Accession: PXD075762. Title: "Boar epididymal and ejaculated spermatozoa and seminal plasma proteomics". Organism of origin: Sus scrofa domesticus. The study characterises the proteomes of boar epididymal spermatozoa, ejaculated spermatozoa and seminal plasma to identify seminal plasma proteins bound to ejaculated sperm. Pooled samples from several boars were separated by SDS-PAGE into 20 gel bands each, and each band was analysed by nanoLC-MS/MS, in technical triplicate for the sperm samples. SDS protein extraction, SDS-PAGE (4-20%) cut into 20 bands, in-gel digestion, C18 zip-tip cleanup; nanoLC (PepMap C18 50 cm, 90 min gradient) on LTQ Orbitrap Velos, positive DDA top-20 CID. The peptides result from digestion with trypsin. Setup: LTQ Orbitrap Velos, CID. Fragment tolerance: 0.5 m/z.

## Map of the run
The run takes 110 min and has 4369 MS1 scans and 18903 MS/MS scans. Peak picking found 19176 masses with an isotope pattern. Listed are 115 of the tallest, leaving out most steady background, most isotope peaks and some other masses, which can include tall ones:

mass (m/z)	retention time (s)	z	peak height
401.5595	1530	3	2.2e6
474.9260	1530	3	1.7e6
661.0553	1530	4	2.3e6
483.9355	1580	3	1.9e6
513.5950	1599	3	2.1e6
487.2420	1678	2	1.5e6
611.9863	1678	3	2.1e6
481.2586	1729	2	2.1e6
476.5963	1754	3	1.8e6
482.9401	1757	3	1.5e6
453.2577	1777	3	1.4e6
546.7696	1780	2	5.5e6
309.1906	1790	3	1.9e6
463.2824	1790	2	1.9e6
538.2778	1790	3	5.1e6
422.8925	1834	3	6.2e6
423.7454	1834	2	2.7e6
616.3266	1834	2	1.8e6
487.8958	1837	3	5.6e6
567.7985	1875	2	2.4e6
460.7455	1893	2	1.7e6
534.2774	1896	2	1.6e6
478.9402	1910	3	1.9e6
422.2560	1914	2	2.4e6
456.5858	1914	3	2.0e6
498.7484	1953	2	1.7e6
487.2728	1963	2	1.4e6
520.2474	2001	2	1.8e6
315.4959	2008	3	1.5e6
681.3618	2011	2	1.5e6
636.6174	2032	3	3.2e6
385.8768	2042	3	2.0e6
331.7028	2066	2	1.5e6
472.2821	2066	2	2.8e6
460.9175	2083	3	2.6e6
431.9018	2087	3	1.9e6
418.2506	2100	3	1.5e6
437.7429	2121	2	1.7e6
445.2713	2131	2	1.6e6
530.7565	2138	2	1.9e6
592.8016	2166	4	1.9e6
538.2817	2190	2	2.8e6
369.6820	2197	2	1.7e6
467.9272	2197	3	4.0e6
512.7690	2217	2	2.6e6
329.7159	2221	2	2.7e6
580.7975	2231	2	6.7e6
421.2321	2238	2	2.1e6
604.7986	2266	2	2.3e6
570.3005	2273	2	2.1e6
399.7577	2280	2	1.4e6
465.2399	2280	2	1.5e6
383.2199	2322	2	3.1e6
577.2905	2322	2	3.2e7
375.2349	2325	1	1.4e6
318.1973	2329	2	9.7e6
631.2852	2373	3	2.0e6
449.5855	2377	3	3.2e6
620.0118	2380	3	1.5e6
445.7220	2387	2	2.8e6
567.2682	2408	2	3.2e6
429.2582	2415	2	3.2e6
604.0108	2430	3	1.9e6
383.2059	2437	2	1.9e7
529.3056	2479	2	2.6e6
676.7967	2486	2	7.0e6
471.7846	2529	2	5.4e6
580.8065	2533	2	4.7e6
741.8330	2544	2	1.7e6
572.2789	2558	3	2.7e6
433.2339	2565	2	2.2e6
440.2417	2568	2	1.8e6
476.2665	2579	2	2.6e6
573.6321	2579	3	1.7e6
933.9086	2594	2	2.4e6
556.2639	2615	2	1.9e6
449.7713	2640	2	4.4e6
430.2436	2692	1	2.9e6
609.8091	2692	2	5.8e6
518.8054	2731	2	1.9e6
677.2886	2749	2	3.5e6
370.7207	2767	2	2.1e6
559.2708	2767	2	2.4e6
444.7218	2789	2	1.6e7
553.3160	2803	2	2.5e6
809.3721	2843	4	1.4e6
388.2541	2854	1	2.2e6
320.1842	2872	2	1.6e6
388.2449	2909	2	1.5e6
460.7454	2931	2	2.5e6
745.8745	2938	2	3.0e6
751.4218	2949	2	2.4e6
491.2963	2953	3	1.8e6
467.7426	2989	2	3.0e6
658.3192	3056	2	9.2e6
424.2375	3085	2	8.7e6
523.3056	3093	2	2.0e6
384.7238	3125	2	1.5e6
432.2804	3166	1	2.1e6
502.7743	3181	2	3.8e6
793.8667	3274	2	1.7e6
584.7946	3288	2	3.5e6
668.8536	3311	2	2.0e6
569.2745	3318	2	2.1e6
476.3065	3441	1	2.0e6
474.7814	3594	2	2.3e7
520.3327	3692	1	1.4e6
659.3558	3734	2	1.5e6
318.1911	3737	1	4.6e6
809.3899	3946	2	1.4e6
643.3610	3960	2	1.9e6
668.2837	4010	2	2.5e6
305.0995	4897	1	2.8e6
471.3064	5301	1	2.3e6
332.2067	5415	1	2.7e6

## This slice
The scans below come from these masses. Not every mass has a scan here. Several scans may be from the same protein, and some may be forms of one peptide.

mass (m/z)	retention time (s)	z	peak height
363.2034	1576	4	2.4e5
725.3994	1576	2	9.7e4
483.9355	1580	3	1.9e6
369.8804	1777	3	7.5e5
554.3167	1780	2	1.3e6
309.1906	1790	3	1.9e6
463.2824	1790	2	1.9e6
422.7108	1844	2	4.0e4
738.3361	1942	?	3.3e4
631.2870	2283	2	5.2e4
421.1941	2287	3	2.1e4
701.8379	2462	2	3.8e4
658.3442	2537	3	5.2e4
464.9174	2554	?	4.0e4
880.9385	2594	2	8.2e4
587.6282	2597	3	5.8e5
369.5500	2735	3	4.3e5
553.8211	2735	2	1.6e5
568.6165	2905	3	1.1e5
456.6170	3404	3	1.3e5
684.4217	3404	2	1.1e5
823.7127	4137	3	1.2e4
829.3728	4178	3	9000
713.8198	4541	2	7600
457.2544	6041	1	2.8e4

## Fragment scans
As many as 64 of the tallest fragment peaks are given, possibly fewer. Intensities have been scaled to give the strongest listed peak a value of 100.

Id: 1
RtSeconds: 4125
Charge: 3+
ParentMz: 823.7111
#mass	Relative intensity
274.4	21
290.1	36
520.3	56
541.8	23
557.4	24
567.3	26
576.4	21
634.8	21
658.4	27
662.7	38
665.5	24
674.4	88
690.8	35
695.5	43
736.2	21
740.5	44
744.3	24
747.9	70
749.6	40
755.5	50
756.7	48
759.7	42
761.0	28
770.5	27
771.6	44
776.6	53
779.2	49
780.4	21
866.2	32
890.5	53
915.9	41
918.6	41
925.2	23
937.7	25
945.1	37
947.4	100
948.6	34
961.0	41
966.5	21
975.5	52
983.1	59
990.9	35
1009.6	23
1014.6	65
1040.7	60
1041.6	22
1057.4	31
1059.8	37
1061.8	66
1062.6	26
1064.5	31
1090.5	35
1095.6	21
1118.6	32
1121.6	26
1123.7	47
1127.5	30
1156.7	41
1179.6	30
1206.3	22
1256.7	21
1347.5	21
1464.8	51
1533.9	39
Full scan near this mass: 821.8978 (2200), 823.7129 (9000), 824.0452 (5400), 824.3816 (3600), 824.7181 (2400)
Explained peaks: 290.1: y2; 520.3: y4; 749.6: y6; 947.4: y8; 1061.8: y10; 1118.6: y11; 1347.5: y14; 674.4: y14 2+; 747.9: y15 2+; 776.6: y16 2+; 1127.5: y22 2+; 658.4: b6; 771.6: b7; 918.6: b8; 1179.6: b11; 925.2: b19 2+; 1090.5: b22 2+; 665.5: y14-H2O 2+; 966.5: b20-H2O 2+; 975.5: b9 or b20 2+
Sequence: TNHSAFLFGFGDGGGGPTQTMVDR
Assignment confidence: 0.99
Other contenders: n/a

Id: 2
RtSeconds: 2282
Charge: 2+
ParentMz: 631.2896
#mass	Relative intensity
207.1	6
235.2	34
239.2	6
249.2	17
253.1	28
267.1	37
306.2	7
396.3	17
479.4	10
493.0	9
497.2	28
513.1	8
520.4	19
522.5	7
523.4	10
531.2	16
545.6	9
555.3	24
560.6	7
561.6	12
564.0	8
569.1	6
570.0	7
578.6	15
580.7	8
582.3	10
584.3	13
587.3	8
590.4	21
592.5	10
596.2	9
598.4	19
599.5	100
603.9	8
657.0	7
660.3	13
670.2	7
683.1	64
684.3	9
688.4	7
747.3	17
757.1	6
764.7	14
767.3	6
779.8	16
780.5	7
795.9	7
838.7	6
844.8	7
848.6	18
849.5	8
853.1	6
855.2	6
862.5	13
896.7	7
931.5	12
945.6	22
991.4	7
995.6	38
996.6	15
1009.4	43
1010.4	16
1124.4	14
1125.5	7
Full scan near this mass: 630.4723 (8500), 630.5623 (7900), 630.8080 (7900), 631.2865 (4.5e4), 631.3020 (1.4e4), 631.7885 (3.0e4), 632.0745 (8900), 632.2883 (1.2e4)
Explained peaks: 253.1: y2; 513.1: y4; 584.3: y5; 747.3: y6; 848.6: y7; 995.6: y8; 1124.4: y9; 267.1: b2; 862.5: b7; 1009.4: b8; 235.2: y2-H2O; 249.2: b2-H2O; 396.3: b3-H2O; 497.2: b4-H2O; 660.3: b5-H2O; 991.4: b8-H2O; 239.2: a2; 849.5: y7 13C; 996.6: y8 13C; 1010.4: b8 13C; 1125.5: y9 13C
Sequence: HEFTYALM[Oxidation]PH
Assignment confidence: 0.99
Other contenders: n/a

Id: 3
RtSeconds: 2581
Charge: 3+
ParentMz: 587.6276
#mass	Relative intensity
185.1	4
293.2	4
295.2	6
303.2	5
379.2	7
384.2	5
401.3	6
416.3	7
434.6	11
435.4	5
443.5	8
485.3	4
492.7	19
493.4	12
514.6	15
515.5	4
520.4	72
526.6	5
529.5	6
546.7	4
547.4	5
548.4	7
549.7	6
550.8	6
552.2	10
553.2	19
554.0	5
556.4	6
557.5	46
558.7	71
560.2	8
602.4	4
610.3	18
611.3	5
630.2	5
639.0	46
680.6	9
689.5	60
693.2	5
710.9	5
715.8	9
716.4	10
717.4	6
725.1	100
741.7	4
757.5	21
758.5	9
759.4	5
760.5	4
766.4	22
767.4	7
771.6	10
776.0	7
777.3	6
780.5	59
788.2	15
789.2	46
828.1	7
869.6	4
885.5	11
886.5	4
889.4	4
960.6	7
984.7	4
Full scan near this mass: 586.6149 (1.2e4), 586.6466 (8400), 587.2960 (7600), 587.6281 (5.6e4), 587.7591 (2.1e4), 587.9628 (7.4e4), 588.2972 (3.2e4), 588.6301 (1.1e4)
Explained peaks: 303.2: y2; 416.3: y3; 553.2: y4; 610.3: y5; 757.5: y6; 885.5: y7; 443.5: y7 2+; 984.7: y8; 492.7: y8 2+; 557.5: y9 2+; 639.0: y10 2+; 689.5: y11 2+; 725.1: y12 2+; 789.2: y13 2+; 558.7: y14 3+; 185.1: b2; 384.2: b4; 485.3: b5; 777.3: b7; 680.6: y11-H2O 2+; 295.2: b3-H2O; 554.0: y4 13C; 611.3: y5 13C; 758.5: y6 13C; 886.5: y7 13C
Sequence: SPQATYEVQFGHLQR
Assignment confidence: 0.99
Other contenders: n/a

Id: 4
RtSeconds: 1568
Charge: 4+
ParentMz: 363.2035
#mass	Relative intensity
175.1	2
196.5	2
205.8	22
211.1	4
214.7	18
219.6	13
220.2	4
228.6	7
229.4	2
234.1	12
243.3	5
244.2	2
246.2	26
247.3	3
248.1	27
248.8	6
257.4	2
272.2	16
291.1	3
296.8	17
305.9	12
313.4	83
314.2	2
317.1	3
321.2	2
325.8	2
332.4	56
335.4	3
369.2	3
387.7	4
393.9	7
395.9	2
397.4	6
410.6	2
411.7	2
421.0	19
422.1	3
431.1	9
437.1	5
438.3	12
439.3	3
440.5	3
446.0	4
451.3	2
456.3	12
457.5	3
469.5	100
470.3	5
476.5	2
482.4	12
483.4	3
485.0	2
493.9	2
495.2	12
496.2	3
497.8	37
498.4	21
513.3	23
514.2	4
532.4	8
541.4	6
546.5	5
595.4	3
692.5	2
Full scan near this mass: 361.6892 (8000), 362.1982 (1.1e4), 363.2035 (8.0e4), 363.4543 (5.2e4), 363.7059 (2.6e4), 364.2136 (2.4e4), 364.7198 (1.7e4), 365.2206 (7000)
Explained peaks: 175.1: y1; 246.2: y2; 421.0: y7 2+; 469.5: y8 2+; 313.4: y8 3+; 497.8: y9 2+; 332.4: y9 3+; 272.2: b2; 369.2: b3; 456.3: b4; 513.3: b5; 305.9: b6 2+; 532.4: y10-H2O 2+; 438.3: b4-H2O; 495.2: b5-H2O; 296.8: b6-H2O 2+; 439.3: b4-H2O 13C; 457.5: b4 13C; 514.2: b5 13C
Sequence: RDPSGPLPLRDAR
Assignment confidence: 0.99
Other contenders: n/a

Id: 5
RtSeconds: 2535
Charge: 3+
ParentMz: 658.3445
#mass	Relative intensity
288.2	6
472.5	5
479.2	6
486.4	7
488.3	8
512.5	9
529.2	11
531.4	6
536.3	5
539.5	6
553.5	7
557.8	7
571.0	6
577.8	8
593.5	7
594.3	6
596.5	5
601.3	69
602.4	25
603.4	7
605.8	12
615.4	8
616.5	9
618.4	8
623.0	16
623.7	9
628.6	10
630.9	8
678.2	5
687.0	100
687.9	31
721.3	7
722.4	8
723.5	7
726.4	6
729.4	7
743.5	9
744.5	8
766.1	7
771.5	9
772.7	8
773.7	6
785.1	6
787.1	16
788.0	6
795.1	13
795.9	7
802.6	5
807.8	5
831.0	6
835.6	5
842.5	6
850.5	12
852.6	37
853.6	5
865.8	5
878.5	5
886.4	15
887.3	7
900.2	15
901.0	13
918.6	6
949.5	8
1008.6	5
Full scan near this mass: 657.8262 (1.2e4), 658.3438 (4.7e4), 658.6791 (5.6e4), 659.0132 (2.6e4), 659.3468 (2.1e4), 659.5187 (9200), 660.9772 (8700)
Explained peaks: 488.3: y4; 722.4: y6; 850.5: y7; 949.5: y8; 687.0: y12 2+; 795.1: y14 2+; 852.6: y15 2+; 486.4: b4; 601.3: b5; 771.5: b7; 787.1: b14 2+; 835.6: b15 2+; 900.2: b16 2+; 743.5: b13 2+ or a7; 602.4: b5 13C
Sequence: LRDTDGLPRVQFSSPER
Assignment confidence: 0.99
Other contenders: n/a

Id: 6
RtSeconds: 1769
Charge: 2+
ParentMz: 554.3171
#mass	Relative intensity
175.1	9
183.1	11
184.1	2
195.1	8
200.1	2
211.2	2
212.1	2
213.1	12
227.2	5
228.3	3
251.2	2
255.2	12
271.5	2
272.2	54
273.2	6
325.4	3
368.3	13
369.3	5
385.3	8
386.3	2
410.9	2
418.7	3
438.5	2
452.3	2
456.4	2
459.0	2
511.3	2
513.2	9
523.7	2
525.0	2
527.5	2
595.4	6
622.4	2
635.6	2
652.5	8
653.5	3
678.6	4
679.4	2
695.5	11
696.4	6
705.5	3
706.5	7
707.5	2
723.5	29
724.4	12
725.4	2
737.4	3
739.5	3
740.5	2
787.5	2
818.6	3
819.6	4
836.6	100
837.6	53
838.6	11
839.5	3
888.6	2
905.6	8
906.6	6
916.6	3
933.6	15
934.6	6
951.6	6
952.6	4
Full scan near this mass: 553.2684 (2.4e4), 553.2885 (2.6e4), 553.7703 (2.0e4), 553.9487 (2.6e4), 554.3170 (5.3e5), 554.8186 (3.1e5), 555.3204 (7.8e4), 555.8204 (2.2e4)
Compared with scan 4, this peptide measures about 342.17 Da lighter. The peaks in common include scan 4's b2, b4, b5 and y1.
Explained peaks: 175.1: y1; 385.3: y3; 595.4: y5; 652.5: y6; 739.5: y7; 836.6: y8; 951.6: y9; 272.2: b2; 456.4: b4; 513.2: b5; 723.5: b7; 933.6: b9; 368.3: y3-NH3; 818.6: y8-H2O; 819.6: y8-NH3; 255.2: b2-NH3; 705.5: b7-H2O; 695.5: a7; 905.6: a9; 386.3: y3 13C; 653.5: y6 13C; 724.4: b7 13C; 740.5: y7 13C; 837.6: y8 13C; 952.6: y9 13C
Sequence: RDPSGPLPLR
Assignment confidence: 0.99
Other contenders: n/a

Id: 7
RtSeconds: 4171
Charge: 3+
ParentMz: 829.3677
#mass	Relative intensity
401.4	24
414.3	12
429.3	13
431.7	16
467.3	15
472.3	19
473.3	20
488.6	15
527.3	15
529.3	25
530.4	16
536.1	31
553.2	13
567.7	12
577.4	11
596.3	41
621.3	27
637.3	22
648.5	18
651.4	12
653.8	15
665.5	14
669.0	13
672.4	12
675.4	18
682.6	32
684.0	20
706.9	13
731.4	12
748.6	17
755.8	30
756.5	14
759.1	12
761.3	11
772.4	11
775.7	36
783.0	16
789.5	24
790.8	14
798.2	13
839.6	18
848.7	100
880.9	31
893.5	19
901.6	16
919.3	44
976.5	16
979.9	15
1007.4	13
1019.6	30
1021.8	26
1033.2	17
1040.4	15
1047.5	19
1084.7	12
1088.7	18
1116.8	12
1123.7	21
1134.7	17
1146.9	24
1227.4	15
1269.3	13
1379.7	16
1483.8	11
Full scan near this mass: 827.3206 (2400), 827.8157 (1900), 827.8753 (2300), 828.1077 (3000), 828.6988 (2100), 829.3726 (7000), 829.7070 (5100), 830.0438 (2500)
Explained peaks: 536.1: y4; 637.3: y5; 1134.7: y11; 567.7: y11 2+; 596.3: y12 2+; 653.8: y13 2+; 682.6: y14 2+; 755.8: y15 2+; 772.4: b7; 919.3: b8; 488.6: b9 2+; 1123.7: b10; 648.5: b12 2+; 1040.4: b21-H2O 2+
Sequence: TN[Deamidated]HSAFLFGFGDGGGGPTQTM[Oxidation]VDR
Assignment confidence: 0.45
Other contenders: none of these, 0.55

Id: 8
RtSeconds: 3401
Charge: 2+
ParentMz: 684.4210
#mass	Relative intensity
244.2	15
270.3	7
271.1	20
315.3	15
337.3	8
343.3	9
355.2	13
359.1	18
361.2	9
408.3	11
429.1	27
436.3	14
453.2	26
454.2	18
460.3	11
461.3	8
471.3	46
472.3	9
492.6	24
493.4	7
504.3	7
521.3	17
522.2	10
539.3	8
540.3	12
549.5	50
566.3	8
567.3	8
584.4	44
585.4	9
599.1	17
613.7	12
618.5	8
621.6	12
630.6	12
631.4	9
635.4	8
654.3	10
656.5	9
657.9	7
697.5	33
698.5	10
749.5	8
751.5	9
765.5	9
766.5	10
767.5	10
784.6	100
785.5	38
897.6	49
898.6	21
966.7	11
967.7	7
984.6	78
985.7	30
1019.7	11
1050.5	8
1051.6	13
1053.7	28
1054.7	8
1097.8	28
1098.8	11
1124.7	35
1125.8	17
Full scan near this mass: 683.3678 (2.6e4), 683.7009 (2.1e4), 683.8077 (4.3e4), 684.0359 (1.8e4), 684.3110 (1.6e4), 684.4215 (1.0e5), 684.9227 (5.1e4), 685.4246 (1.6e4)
Explained peaks: 244.2: y2; 315.3: y3; 697.5: y6; 784.6: y7; 897.6: y8; 984.6: y9; 1097.8: y10; 549.5: y10 2+; 599.1: y11 2+; 271.1: b3; 1053.7: b10; 1124.7: b11; 453.2: b5-H2O; 654.3: b7-NH3; 471.3: b5 or y4; 567.3: b6-NH3 or y5-NH3; 584.4: y5 or b6; 766.5: y7-H2O or b8-H2O; 698.5: y6 13C; 785.5: y7 13C; 898.6: y8 13C; 985.7: y9 13C; 1054.7: b10 13C; 1098.8: y10 13C; 1125.8: b11 13C
Sequence: GNVLSLSLLRAPK
Assignment confidence: 0.99
Other contenders: n/a

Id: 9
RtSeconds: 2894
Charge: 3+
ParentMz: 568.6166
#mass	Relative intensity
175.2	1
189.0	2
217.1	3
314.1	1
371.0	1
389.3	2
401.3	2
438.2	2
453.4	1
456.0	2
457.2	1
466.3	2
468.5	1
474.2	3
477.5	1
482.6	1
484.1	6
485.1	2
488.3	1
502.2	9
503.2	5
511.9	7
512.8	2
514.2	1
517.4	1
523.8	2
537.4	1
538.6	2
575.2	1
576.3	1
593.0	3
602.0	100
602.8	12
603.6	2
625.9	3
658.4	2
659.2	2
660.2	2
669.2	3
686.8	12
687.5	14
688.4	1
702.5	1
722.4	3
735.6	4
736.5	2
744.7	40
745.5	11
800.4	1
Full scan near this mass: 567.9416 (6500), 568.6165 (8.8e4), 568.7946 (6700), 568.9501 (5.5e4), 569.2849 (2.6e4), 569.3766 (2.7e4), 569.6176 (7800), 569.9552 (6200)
Against scan 5, the neutral mass is about 269.18 Da lighter. The peaks in common include that scan's y6 and y12 2+. Shifted by that mass: scan 5's b4 to 217.1 (b2 here), b7 to 502.2 (b5 here).
Explained peaks: 722.4: y6; 602.0: y10 2+; 658.4: y11 2+; 686.8: y12 2+; 744.7: y13 2+; 217.1: b2; 502.2: b5; 466.3: y8-H2O 2+; 593.0: y10-H2O 2+; 484.1: b5-H2O; 485.1: b5-H2O 13C
Sequence: DTDGLPRVQFSSPER
Assignment confidence: 0.99
Other contenders: n/a

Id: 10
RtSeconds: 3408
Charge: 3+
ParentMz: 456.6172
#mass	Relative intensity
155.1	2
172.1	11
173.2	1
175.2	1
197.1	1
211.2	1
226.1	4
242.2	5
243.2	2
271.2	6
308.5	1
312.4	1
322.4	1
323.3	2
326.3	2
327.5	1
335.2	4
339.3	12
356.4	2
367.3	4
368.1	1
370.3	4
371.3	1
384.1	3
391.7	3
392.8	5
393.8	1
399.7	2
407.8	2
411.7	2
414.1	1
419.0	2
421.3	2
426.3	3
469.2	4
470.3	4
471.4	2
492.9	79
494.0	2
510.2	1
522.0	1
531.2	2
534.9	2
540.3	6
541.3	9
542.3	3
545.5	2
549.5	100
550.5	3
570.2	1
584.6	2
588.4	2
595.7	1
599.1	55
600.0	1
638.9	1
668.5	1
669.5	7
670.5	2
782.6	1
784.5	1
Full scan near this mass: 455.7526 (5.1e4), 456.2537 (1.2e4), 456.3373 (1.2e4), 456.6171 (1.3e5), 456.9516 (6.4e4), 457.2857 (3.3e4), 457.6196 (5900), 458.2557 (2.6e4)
Same neutral mass as scan 8, in a different charge state and at about the same time. Recurring here: scan 8's b3, y10 2+ and y11 2+.
Explained peaks: 492.9: y9 2+; 549.5: y10 2+; 599.1: y11 2+; 172.1: b2; 271.2: b3; 226.1: y2-H2O; 155.1: b2-NH3; 367.3: b4-NH3; 368.1: b4-NH3 13C
Sequence: GNVLSLSLLRAPK
Assignment confidence: 0.99
Other contenders: n/a

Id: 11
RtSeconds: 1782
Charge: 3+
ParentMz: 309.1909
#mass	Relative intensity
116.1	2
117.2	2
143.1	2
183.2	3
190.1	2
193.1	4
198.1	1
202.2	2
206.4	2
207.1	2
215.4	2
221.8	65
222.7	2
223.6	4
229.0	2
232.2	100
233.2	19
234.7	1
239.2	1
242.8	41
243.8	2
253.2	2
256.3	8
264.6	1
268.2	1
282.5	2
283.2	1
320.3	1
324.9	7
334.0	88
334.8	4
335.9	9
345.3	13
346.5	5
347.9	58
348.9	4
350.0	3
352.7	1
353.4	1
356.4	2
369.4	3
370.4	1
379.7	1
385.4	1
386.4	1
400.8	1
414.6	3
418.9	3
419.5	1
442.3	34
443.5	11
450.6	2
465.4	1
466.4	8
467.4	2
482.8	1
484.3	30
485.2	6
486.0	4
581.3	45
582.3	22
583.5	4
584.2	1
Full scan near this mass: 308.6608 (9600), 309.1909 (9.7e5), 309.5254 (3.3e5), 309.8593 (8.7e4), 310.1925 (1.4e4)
Explained peaks: 232.2: y2; 345.3: y3; 442.3: y4; 221.8: y4 2+; 335.9: y6 2+; 256.3: b2; 369.4: b3; 484.3: b4; 242.8: b4 2+; 581.3: b5; 347.9: b6 2+; 466.4: b4-H2O; 443.5: y4 13C; 467.4: b4-H2O 13C; 485.2: b4 13C; 582.3: b5 13C
Sequence: VRLDPIGR
Assignment confidence: 0.98
Other contenders: n/a

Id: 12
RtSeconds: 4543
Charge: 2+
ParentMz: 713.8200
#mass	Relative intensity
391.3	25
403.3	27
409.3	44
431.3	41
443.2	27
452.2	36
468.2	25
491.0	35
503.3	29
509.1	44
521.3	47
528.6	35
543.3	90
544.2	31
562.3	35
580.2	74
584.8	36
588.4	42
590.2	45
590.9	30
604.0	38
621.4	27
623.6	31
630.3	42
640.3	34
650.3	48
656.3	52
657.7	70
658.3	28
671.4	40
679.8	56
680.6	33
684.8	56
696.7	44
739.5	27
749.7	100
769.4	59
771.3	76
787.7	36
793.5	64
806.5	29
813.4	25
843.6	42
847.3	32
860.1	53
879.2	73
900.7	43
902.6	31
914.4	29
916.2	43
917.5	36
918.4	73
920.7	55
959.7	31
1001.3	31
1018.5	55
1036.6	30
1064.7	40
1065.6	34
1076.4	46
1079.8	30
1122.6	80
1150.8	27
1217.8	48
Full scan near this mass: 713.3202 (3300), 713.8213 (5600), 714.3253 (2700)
Against scan 1, this peptide measures about 1042.49 Da lighter. Recurring here: scan 1's b6, b7 and b8.
Explained peaks: 452.2: y5; 509.1: y6; 656.3: y7; 769.4: y8; 658.3: b6; 771.3: b7; 918.4: b8; 1122.6: b10
Sequence: TNHSAFLFGFGDGG
Assignment confidence: 0.99
Other contenders: n/a

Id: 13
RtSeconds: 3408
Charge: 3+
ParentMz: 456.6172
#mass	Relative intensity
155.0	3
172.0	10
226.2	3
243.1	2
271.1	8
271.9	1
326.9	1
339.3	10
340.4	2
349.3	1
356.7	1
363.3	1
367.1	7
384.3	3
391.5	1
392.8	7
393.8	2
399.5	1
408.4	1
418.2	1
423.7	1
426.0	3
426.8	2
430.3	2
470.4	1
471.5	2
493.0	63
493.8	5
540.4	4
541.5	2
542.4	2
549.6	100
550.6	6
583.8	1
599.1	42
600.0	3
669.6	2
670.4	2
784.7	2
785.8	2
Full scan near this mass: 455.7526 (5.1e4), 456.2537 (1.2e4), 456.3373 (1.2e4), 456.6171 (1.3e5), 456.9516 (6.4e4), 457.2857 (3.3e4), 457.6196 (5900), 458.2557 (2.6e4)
The same precursor as scan 10 and at about the same time. Shared peaks include scan 10's b2, b3, y9 2+, y10 2+ and y11 2+.
Explained peaks: 493.0: y9 2+; 549.6: y10 2+; 599.1: y11 2+; 172.0: b2; 271.1: b3; 384.3: b4; 226.2: y2-H2O; 540.4: y10-H2O 2+; 155.0: b2-NH3; 243.1: a3
Sequence: GNVLSLSLLRAPK
Assignment confidence: 0.99
Other contenders: n/a

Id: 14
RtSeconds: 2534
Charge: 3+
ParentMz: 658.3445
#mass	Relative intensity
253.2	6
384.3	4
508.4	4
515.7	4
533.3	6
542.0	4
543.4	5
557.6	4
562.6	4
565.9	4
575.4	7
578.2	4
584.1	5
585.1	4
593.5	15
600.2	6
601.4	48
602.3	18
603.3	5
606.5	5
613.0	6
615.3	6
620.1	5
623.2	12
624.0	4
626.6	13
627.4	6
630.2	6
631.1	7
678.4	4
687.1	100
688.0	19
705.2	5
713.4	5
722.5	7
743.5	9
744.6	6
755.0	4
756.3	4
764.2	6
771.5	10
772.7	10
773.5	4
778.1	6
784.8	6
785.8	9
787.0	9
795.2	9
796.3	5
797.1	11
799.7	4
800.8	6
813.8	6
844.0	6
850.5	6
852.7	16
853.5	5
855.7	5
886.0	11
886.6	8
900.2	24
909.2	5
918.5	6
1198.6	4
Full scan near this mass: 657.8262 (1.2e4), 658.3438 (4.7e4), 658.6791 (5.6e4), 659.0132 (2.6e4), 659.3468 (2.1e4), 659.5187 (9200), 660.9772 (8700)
The same precursor as scan 5 and at about the same time. The peaks in common include that scan's b5, b7, b14 2+, b16 2+, y6, y12 2+, y14 2+ and y15 2+.
Explained peaks: 575.4: y5; 722.5: y6; 687.1: y12 2+; 795.2: y14 2+; 852.7: y15 2+; 601.4: b5; 771.5: b7; 626.6: b11 2+; 787.0: b14 2+; 900.2: b16 2+; 253.2: b2-NH3; 743.5: b13 2+ or a7; 602.3: b5 13C
Sequence: LRDTDGLPRVQFSSPER
Assignment confidence: 0.99
Other contenders: n/a

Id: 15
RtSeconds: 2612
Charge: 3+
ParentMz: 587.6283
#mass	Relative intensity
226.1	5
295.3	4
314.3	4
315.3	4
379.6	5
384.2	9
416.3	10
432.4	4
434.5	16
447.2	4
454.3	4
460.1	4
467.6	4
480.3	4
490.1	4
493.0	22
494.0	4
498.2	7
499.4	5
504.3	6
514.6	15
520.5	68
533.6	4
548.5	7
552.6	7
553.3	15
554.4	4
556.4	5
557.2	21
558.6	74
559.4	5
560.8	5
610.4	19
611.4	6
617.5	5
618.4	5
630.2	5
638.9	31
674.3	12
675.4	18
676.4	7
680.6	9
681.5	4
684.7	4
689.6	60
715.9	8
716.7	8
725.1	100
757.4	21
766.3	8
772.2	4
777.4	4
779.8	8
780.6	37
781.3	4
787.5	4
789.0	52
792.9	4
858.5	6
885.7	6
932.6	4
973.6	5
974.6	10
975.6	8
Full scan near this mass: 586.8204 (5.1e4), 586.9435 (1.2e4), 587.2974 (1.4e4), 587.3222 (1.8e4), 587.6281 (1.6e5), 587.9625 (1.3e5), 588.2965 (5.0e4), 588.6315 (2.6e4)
Same precursor as scan 3. Shared peaks include scan 3's y6, y8 2+, y9 2+, y10 2+, y11 2+, y12 2+, y13 2+ and y14 3+.
Explained peaks: 416.3: y3; 553.3: y4; 610.4: y5; 757.4: y6; 493.0: y8 2+; 557.2: y9 2+; 638.9: y10 2+; 689.6: y11 2+; 725.1: y12 2+; 789.0: y13 2+; 558.6: y14 3+; 384.2: b4; 777.4: b7; 554.4: y4 13C; 611.4: y5 13C
Sequence: SPQATYEVQFGHLQR
Assignment confidence: 0.99
Other contenders: n/a

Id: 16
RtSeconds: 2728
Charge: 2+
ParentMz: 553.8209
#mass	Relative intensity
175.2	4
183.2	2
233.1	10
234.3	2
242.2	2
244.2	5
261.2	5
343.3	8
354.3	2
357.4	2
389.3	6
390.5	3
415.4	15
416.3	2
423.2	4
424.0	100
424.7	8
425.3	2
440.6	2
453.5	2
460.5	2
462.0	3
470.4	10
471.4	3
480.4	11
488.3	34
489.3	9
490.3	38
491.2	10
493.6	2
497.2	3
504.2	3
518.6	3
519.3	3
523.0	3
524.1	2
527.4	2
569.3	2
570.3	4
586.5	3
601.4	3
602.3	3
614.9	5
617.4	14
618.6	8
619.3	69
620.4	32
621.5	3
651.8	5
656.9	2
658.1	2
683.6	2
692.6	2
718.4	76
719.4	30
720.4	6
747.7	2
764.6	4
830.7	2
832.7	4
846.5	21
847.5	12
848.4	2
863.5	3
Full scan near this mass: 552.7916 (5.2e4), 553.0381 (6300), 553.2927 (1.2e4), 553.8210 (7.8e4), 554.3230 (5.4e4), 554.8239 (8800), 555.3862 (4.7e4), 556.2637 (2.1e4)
Explained peaks: 175.2: y1; 343.3: y3; 490.3: y4; 619.3: y5; 718.4: y6; 846.5: y7; 424.0: y7 2+; 480.4: y8 2+; 261.2: b2; 389.3: b3; 488.3: b4; 617.4: b5; 764.6: b6; 601.4: y5-H2O; 602.3: y5-NH3; 470.4: b4-H2O; 233.1: a2; 489.3: b4 13C; 491.2: y4 13C; 620.4: y5 13C; 719.4: y6 13C; 847.5: y7 13C
Sequence: FLKVEFPAR
Assignment confidence: 0.99
Other contenders: n/a

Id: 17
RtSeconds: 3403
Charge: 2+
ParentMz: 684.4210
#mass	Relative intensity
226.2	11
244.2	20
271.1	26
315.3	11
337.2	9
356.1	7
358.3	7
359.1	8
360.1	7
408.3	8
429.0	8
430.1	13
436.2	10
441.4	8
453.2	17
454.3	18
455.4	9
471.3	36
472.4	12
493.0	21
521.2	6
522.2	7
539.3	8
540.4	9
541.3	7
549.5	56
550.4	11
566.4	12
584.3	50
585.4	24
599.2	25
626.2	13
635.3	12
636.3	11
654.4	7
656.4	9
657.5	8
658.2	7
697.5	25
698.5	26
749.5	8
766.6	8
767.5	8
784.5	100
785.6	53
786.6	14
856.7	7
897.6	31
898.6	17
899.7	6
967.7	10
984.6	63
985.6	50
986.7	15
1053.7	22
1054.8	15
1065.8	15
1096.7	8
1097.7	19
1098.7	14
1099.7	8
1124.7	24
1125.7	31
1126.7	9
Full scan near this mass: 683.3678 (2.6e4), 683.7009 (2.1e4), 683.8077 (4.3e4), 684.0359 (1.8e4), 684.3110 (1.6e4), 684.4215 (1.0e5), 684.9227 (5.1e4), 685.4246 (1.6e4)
The same precursor as scan 8 and at about the same time. Recurring here: scan 8's y3, y6, y7, y8, y9, y10, y10 2+ and y11 2+.
Explained peaks: 244.2: y2; 315.3: y3; 471.3: y4; 697.5: y6; 784.5: y7; 897.6: y8; 984.6: y9; 493.0: y9 2+; 1097.7: y10; 549.5: y10 2+; 599.2: y11 2+; 271.1: b3; 1053.7: b10; 1124.7: b11; 226.2: y2-H2O; 453.2: b5-H2O; 654.4: b7-NH3; 356.1: a4; 1096.7: a11; 454.3: b5-NH3 or y4-NH3; 566.4: b6-H2O or y5-H2O; 584.3: y5 or b6; 472.4: y4 13C; 785.6: y7 13C; 898.6: y8 13C; 985.6: y9 13C; 1054.8: b10 13C; 1098.7: y10 13C
Sequence: GNVLSLSLLRAPK
Assignment confidence: 0.99
Other contenders: n/a

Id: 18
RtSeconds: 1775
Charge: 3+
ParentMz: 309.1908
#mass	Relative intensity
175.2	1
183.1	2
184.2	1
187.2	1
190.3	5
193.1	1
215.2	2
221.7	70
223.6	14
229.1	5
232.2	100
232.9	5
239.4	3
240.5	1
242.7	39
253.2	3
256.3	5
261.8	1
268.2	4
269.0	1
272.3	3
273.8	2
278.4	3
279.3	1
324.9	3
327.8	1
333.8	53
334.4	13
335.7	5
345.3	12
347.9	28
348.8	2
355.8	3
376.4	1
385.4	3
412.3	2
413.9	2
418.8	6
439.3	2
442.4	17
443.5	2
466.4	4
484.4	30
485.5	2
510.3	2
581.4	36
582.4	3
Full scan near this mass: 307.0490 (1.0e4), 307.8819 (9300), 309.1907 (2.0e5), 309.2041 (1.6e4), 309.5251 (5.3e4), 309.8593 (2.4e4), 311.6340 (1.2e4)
Same precursor as scan 11 and at about the same time. Recurring here: that scan's b4 2+, b5, b6 2+, y2, y3, y4, y4 2+ and y6 2+.
Explained peaks: 232.2: y2; 345.3: y3; 442.4: y4; 221.7: y4 2+; 335.7: y6 2+; 413.9: y7 2+; 256.3: b2; 484.4: b4; 242.7: b4 2+; 581.4: b5; 347.9: b6 2+; 215.2: y2-NH3; 466.4: b4-H2O; 443.5: y4 13C; 485.5: b4 13C; 582.4: b5 13C
Sequence: VRLDPIGR
Assignment confidence: 0.99
Other contenders: n/a

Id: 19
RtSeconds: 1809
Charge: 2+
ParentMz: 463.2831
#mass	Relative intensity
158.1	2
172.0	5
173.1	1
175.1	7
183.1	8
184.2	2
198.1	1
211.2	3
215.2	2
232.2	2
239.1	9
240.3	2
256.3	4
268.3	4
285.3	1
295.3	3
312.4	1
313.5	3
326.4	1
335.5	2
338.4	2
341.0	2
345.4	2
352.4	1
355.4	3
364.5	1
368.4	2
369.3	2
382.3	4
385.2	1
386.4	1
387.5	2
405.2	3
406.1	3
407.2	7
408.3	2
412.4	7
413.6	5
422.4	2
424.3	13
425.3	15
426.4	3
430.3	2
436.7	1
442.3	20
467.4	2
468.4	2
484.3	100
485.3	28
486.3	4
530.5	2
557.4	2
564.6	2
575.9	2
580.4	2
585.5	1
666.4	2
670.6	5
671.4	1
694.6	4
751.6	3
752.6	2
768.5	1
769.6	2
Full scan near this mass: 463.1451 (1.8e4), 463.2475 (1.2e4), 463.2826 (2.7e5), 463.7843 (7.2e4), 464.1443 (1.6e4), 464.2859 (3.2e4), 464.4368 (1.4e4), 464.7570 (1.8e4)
Same neutral mass as scan 11, at another charge and at about the same time. Recurring here: scan 11's b2, b3, b4 and y4.
Explained peaks: 175.1: y1; 442.3: y4; 670.6: y6; 256.3: b2; 369.3: b3; 484.3: b4; 694.6: b6; 751.6: b7; 215.2: y2-NH3; 424.3: y4-H2O; 425.3: y4-NH3; 239.1: b2-NH3; 467.4: b4-NH3; 426.4: y4-NH3 13C; 485.3: b4 13C; 671.4: y6 13C; 752.6: b7 13C
Sequence: VRLDPIGR
Assignment confidence: 0.99
Other contenders: n/a

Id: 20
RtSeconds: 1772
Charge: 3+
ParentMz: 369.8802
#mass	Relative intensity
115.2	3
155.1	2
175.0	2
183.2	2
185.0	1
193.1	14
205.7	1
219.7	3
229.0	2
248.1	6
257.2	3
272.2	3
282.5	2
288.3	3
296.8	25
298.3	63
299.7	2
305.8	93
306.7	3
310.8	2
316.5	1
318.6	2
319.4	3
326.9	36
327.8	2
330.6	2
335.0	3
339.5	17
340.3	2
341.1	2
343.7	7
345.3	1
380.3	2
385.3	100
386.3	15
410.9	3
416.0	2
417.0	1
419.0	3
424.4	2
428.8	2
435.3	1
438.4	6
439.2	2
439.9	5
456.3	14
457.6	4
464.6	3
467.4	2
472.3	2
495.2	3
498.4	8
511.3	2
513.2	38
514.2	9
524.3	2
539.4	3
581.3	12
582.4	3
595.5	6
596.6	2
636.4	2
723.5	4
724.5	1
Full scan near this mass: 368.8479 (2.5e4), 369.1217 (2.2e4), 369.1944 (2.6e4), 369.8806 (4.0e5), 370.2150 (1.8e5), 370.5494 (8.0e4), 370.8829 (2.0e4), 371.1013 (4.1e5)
The same neutral mass as scan 6, at another charge and at about the same time. Shared peaks include that scan's b2, b4, b5, b7, y3 and y5.
Explained peaks: 288.3: y2; 385.3: y3; 193.1: y3 2+; 498.4: y4; 595.5: y5; 298.3: y5 2+; 326.9: y6 2+; 419.0: y8 2+; 272.2: b2; 456.3: b4; 513.2: b5; 257.2: b5 2+; 305.8: b6 2+; 723.5: b7; 410.9: b8 2+; 495.2: b5-H2O; 296.8: b6-H2O 2+; 386.3: y3 13C; 514.2: b5 13C; 596.6: y5 13C; 724.5: b7 13C
Sequence: RDPSGPLPLR
Assignment confidence: 0.99
Other contenders: n/a

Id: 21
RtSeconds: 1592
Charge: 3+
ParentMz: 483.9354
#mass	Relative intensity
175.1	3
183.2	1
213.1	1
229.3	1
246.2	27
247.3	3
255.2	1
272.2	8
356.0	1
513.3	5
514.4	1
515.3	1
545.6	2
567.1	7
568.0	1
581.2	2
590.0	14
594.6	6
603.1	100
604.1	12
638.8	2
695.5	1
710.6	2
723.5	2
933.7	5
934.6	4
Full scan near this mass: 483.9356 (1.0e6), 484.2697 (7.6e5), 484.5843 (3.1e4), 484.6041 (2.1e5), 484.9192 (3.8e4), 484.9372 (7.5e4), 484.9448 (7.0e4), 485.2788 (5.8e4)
The same neutral mass as scan 4, at another charge and at about the same time. Recurring here: that scan's b2, b5, y1 and y2.
Explained peaks: 175.1: y1; 246.2: y2; 590.0: y11 2+; 272.2: b2; 513.3: b5; 723.5: b7; 933.7: b9; 603.1: b11 2+; 514.4: b5 13C; 934.6: b9 13C
Sequence: RDPSGPLPLRDAR
Assignment confidence: 0.99
Other contenders: n/a

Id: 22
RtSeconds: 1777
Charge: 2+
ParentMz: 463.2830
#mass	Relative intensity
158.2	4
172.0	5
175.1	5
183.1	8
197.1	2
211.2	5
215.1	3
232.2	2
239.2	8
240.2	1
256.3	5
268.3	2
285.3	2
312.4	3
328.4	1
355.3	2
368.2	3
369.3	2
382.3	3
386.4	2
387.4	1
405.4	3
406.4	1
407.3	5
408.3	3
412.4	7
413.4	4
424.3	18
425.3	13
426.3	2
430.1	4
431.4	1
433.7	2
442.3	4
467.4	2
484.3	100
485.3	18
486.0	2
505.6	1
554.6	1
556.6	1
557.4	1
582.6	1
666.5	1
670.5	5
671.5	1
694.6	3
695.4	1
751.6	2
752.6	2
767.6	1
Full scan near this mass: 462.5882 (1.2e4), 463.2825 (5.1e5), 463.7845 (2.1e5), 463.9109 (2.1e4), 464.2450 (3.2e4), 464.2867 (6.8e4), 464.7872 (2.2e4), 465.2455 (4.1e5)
The same precursor as scan 19. The peaks in common include scan 19's b2, b4, b6, b7, y1, y4 and y6.
Explained peaks: 175.1: y1; 232.2: y2; 442.3: y4; 670.5: y6; 256.3: b2; 484.3: b4; 694.6: b6; 751.6: b7; 158.2: y1-NH3; 215.1: y2-NH3; 424.3: y4-H2O; 239.2: b2-NH3; 485.3: b4 13C; 671.5: y6 13C; 695.4: b6 13C
Sequence: VRLDPIGR
Assignment confidence: 0.99
Other contenders: n/a

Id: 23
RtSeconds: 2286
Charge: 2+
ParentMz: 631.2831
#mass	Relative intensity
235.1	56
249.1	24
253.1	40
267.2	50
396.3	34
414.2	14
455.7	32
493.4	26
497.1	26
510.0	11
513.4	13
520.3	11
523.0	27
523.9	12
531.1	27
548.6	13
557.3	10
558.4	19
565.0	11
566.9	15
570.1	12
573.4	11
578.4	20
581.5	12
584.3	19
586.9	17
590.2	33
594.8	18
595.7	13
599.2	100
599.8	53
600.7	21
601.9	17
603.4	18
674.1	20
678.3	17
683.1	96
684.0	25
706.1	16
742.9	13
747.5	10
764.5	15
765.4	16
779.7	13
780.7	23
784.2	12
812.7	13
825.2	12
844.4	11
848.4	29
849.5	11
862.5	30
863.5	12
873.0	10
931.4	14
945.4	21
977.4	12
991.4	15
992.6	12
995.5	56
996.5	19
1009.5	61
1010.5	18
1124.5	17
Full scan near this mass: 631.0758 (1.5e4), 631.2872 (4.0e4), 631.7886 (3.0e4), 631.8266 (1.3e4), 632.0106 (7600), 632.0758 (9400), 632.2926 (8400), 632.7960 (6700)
The same precursor as scan 2 and at about the same time. Recurring here: scan 2's b8, y2, y4, y5, y6, y7, y8 and y9.
Explained peaks: 253.1: y2; 513.4: y4; 584.3: y5; 747.5: y6; 848.4: y7; 995.5: y8; 1124.5: y9; 267.2: b2; 414.2: b3; 678.3: b5; 862.5: b7; 1009.5: b8; 235.1: y2-H2O; 249.1: b2-H2O; 396.3: b3-H2O; 844.4: b7-H2O; 991.4: b8-H2O; 849.5: y7 13C; 863.5: b7 13C; 996.5: y8 13C; 1010.5: b8 13C
Sequence: HEFTYALM[Oxidation]PH
Assignment confidence: 0.99
Other contenders: n/a

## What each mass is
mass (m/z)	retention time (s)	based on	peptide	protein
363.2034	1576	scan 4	RDPSGPLPLRDAR	MAN2C1
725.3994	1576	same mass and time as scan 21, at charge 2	RDPSGPLPLRDAR	MAN2C1
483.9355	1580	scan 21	RDPSGPLPLRDAR	MAN2C1
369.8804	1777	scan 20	RDPSGPLPLR	MAN2C1
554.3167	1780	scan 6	RDPSGPLPLR	MAN2C1
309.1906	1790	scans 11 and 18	VRLDPIGR	MAN2C1
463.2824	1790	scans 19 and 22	VRLDPIGR	MAN2C1
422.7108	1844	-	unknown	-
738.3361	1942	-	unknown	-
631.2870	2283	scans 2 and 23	HEFTYALM[Oxidation]PH	MAN2C1
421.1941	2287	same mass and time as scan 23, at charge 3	HEFTYALM[Oxidation]PH	MAN2C1
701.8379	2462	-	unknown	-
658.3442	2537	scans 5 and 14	LRDTDGLPRVQFSSPER	MAN2C1
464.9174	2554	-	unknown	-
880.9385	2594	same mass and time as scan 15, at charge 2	SPQATYEVQFGHLQR	MAN2C1
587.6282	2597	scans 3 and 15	SPQATYEVQFGHLQR	MAN2C1
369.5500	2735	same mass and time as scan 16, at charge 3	FLKVEFPAR	MAN2C1
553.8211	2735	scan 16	FLKVEFPAR	MAN2C1
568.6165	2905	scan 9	DTDGLPRVQFSSPER	MAN2C1
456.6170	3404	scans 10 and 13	GNVLSLSLLRAPK	MAN2C1
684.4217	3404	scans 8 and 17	GNVLSLSLLRAPK	MAN2C1
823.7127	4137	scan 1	TNHSAFLFGFGDGGGGPTQTMVDR	MAN2C1
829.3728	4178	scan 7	TN[Deamidated]HSAFLFGFGDGGGGPTQTM[Oxidation]VDR (only a guess)	MAN2C1, if the peptide is right
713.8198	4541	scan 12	TNHSAFLFGFGDGG	MAN2C1
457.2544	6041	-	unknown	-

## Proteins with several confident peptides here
- Scans 1, 2, 3, 4, 5, 6, 8, 9, 10, 11, 12, 13, 14, 15, 16, 17, 18, 19, 20, 21, 22 and 23: 11 peptides of alpha-mannosidase (MAN2C1, A0A8D1EYP5). These scans cover residues 452-475, 479-495, 696-703, 810-818, 821-835, 879-891, 902-911 and 1035-1047 of its 1069 residues. Scan 7 may belong here too.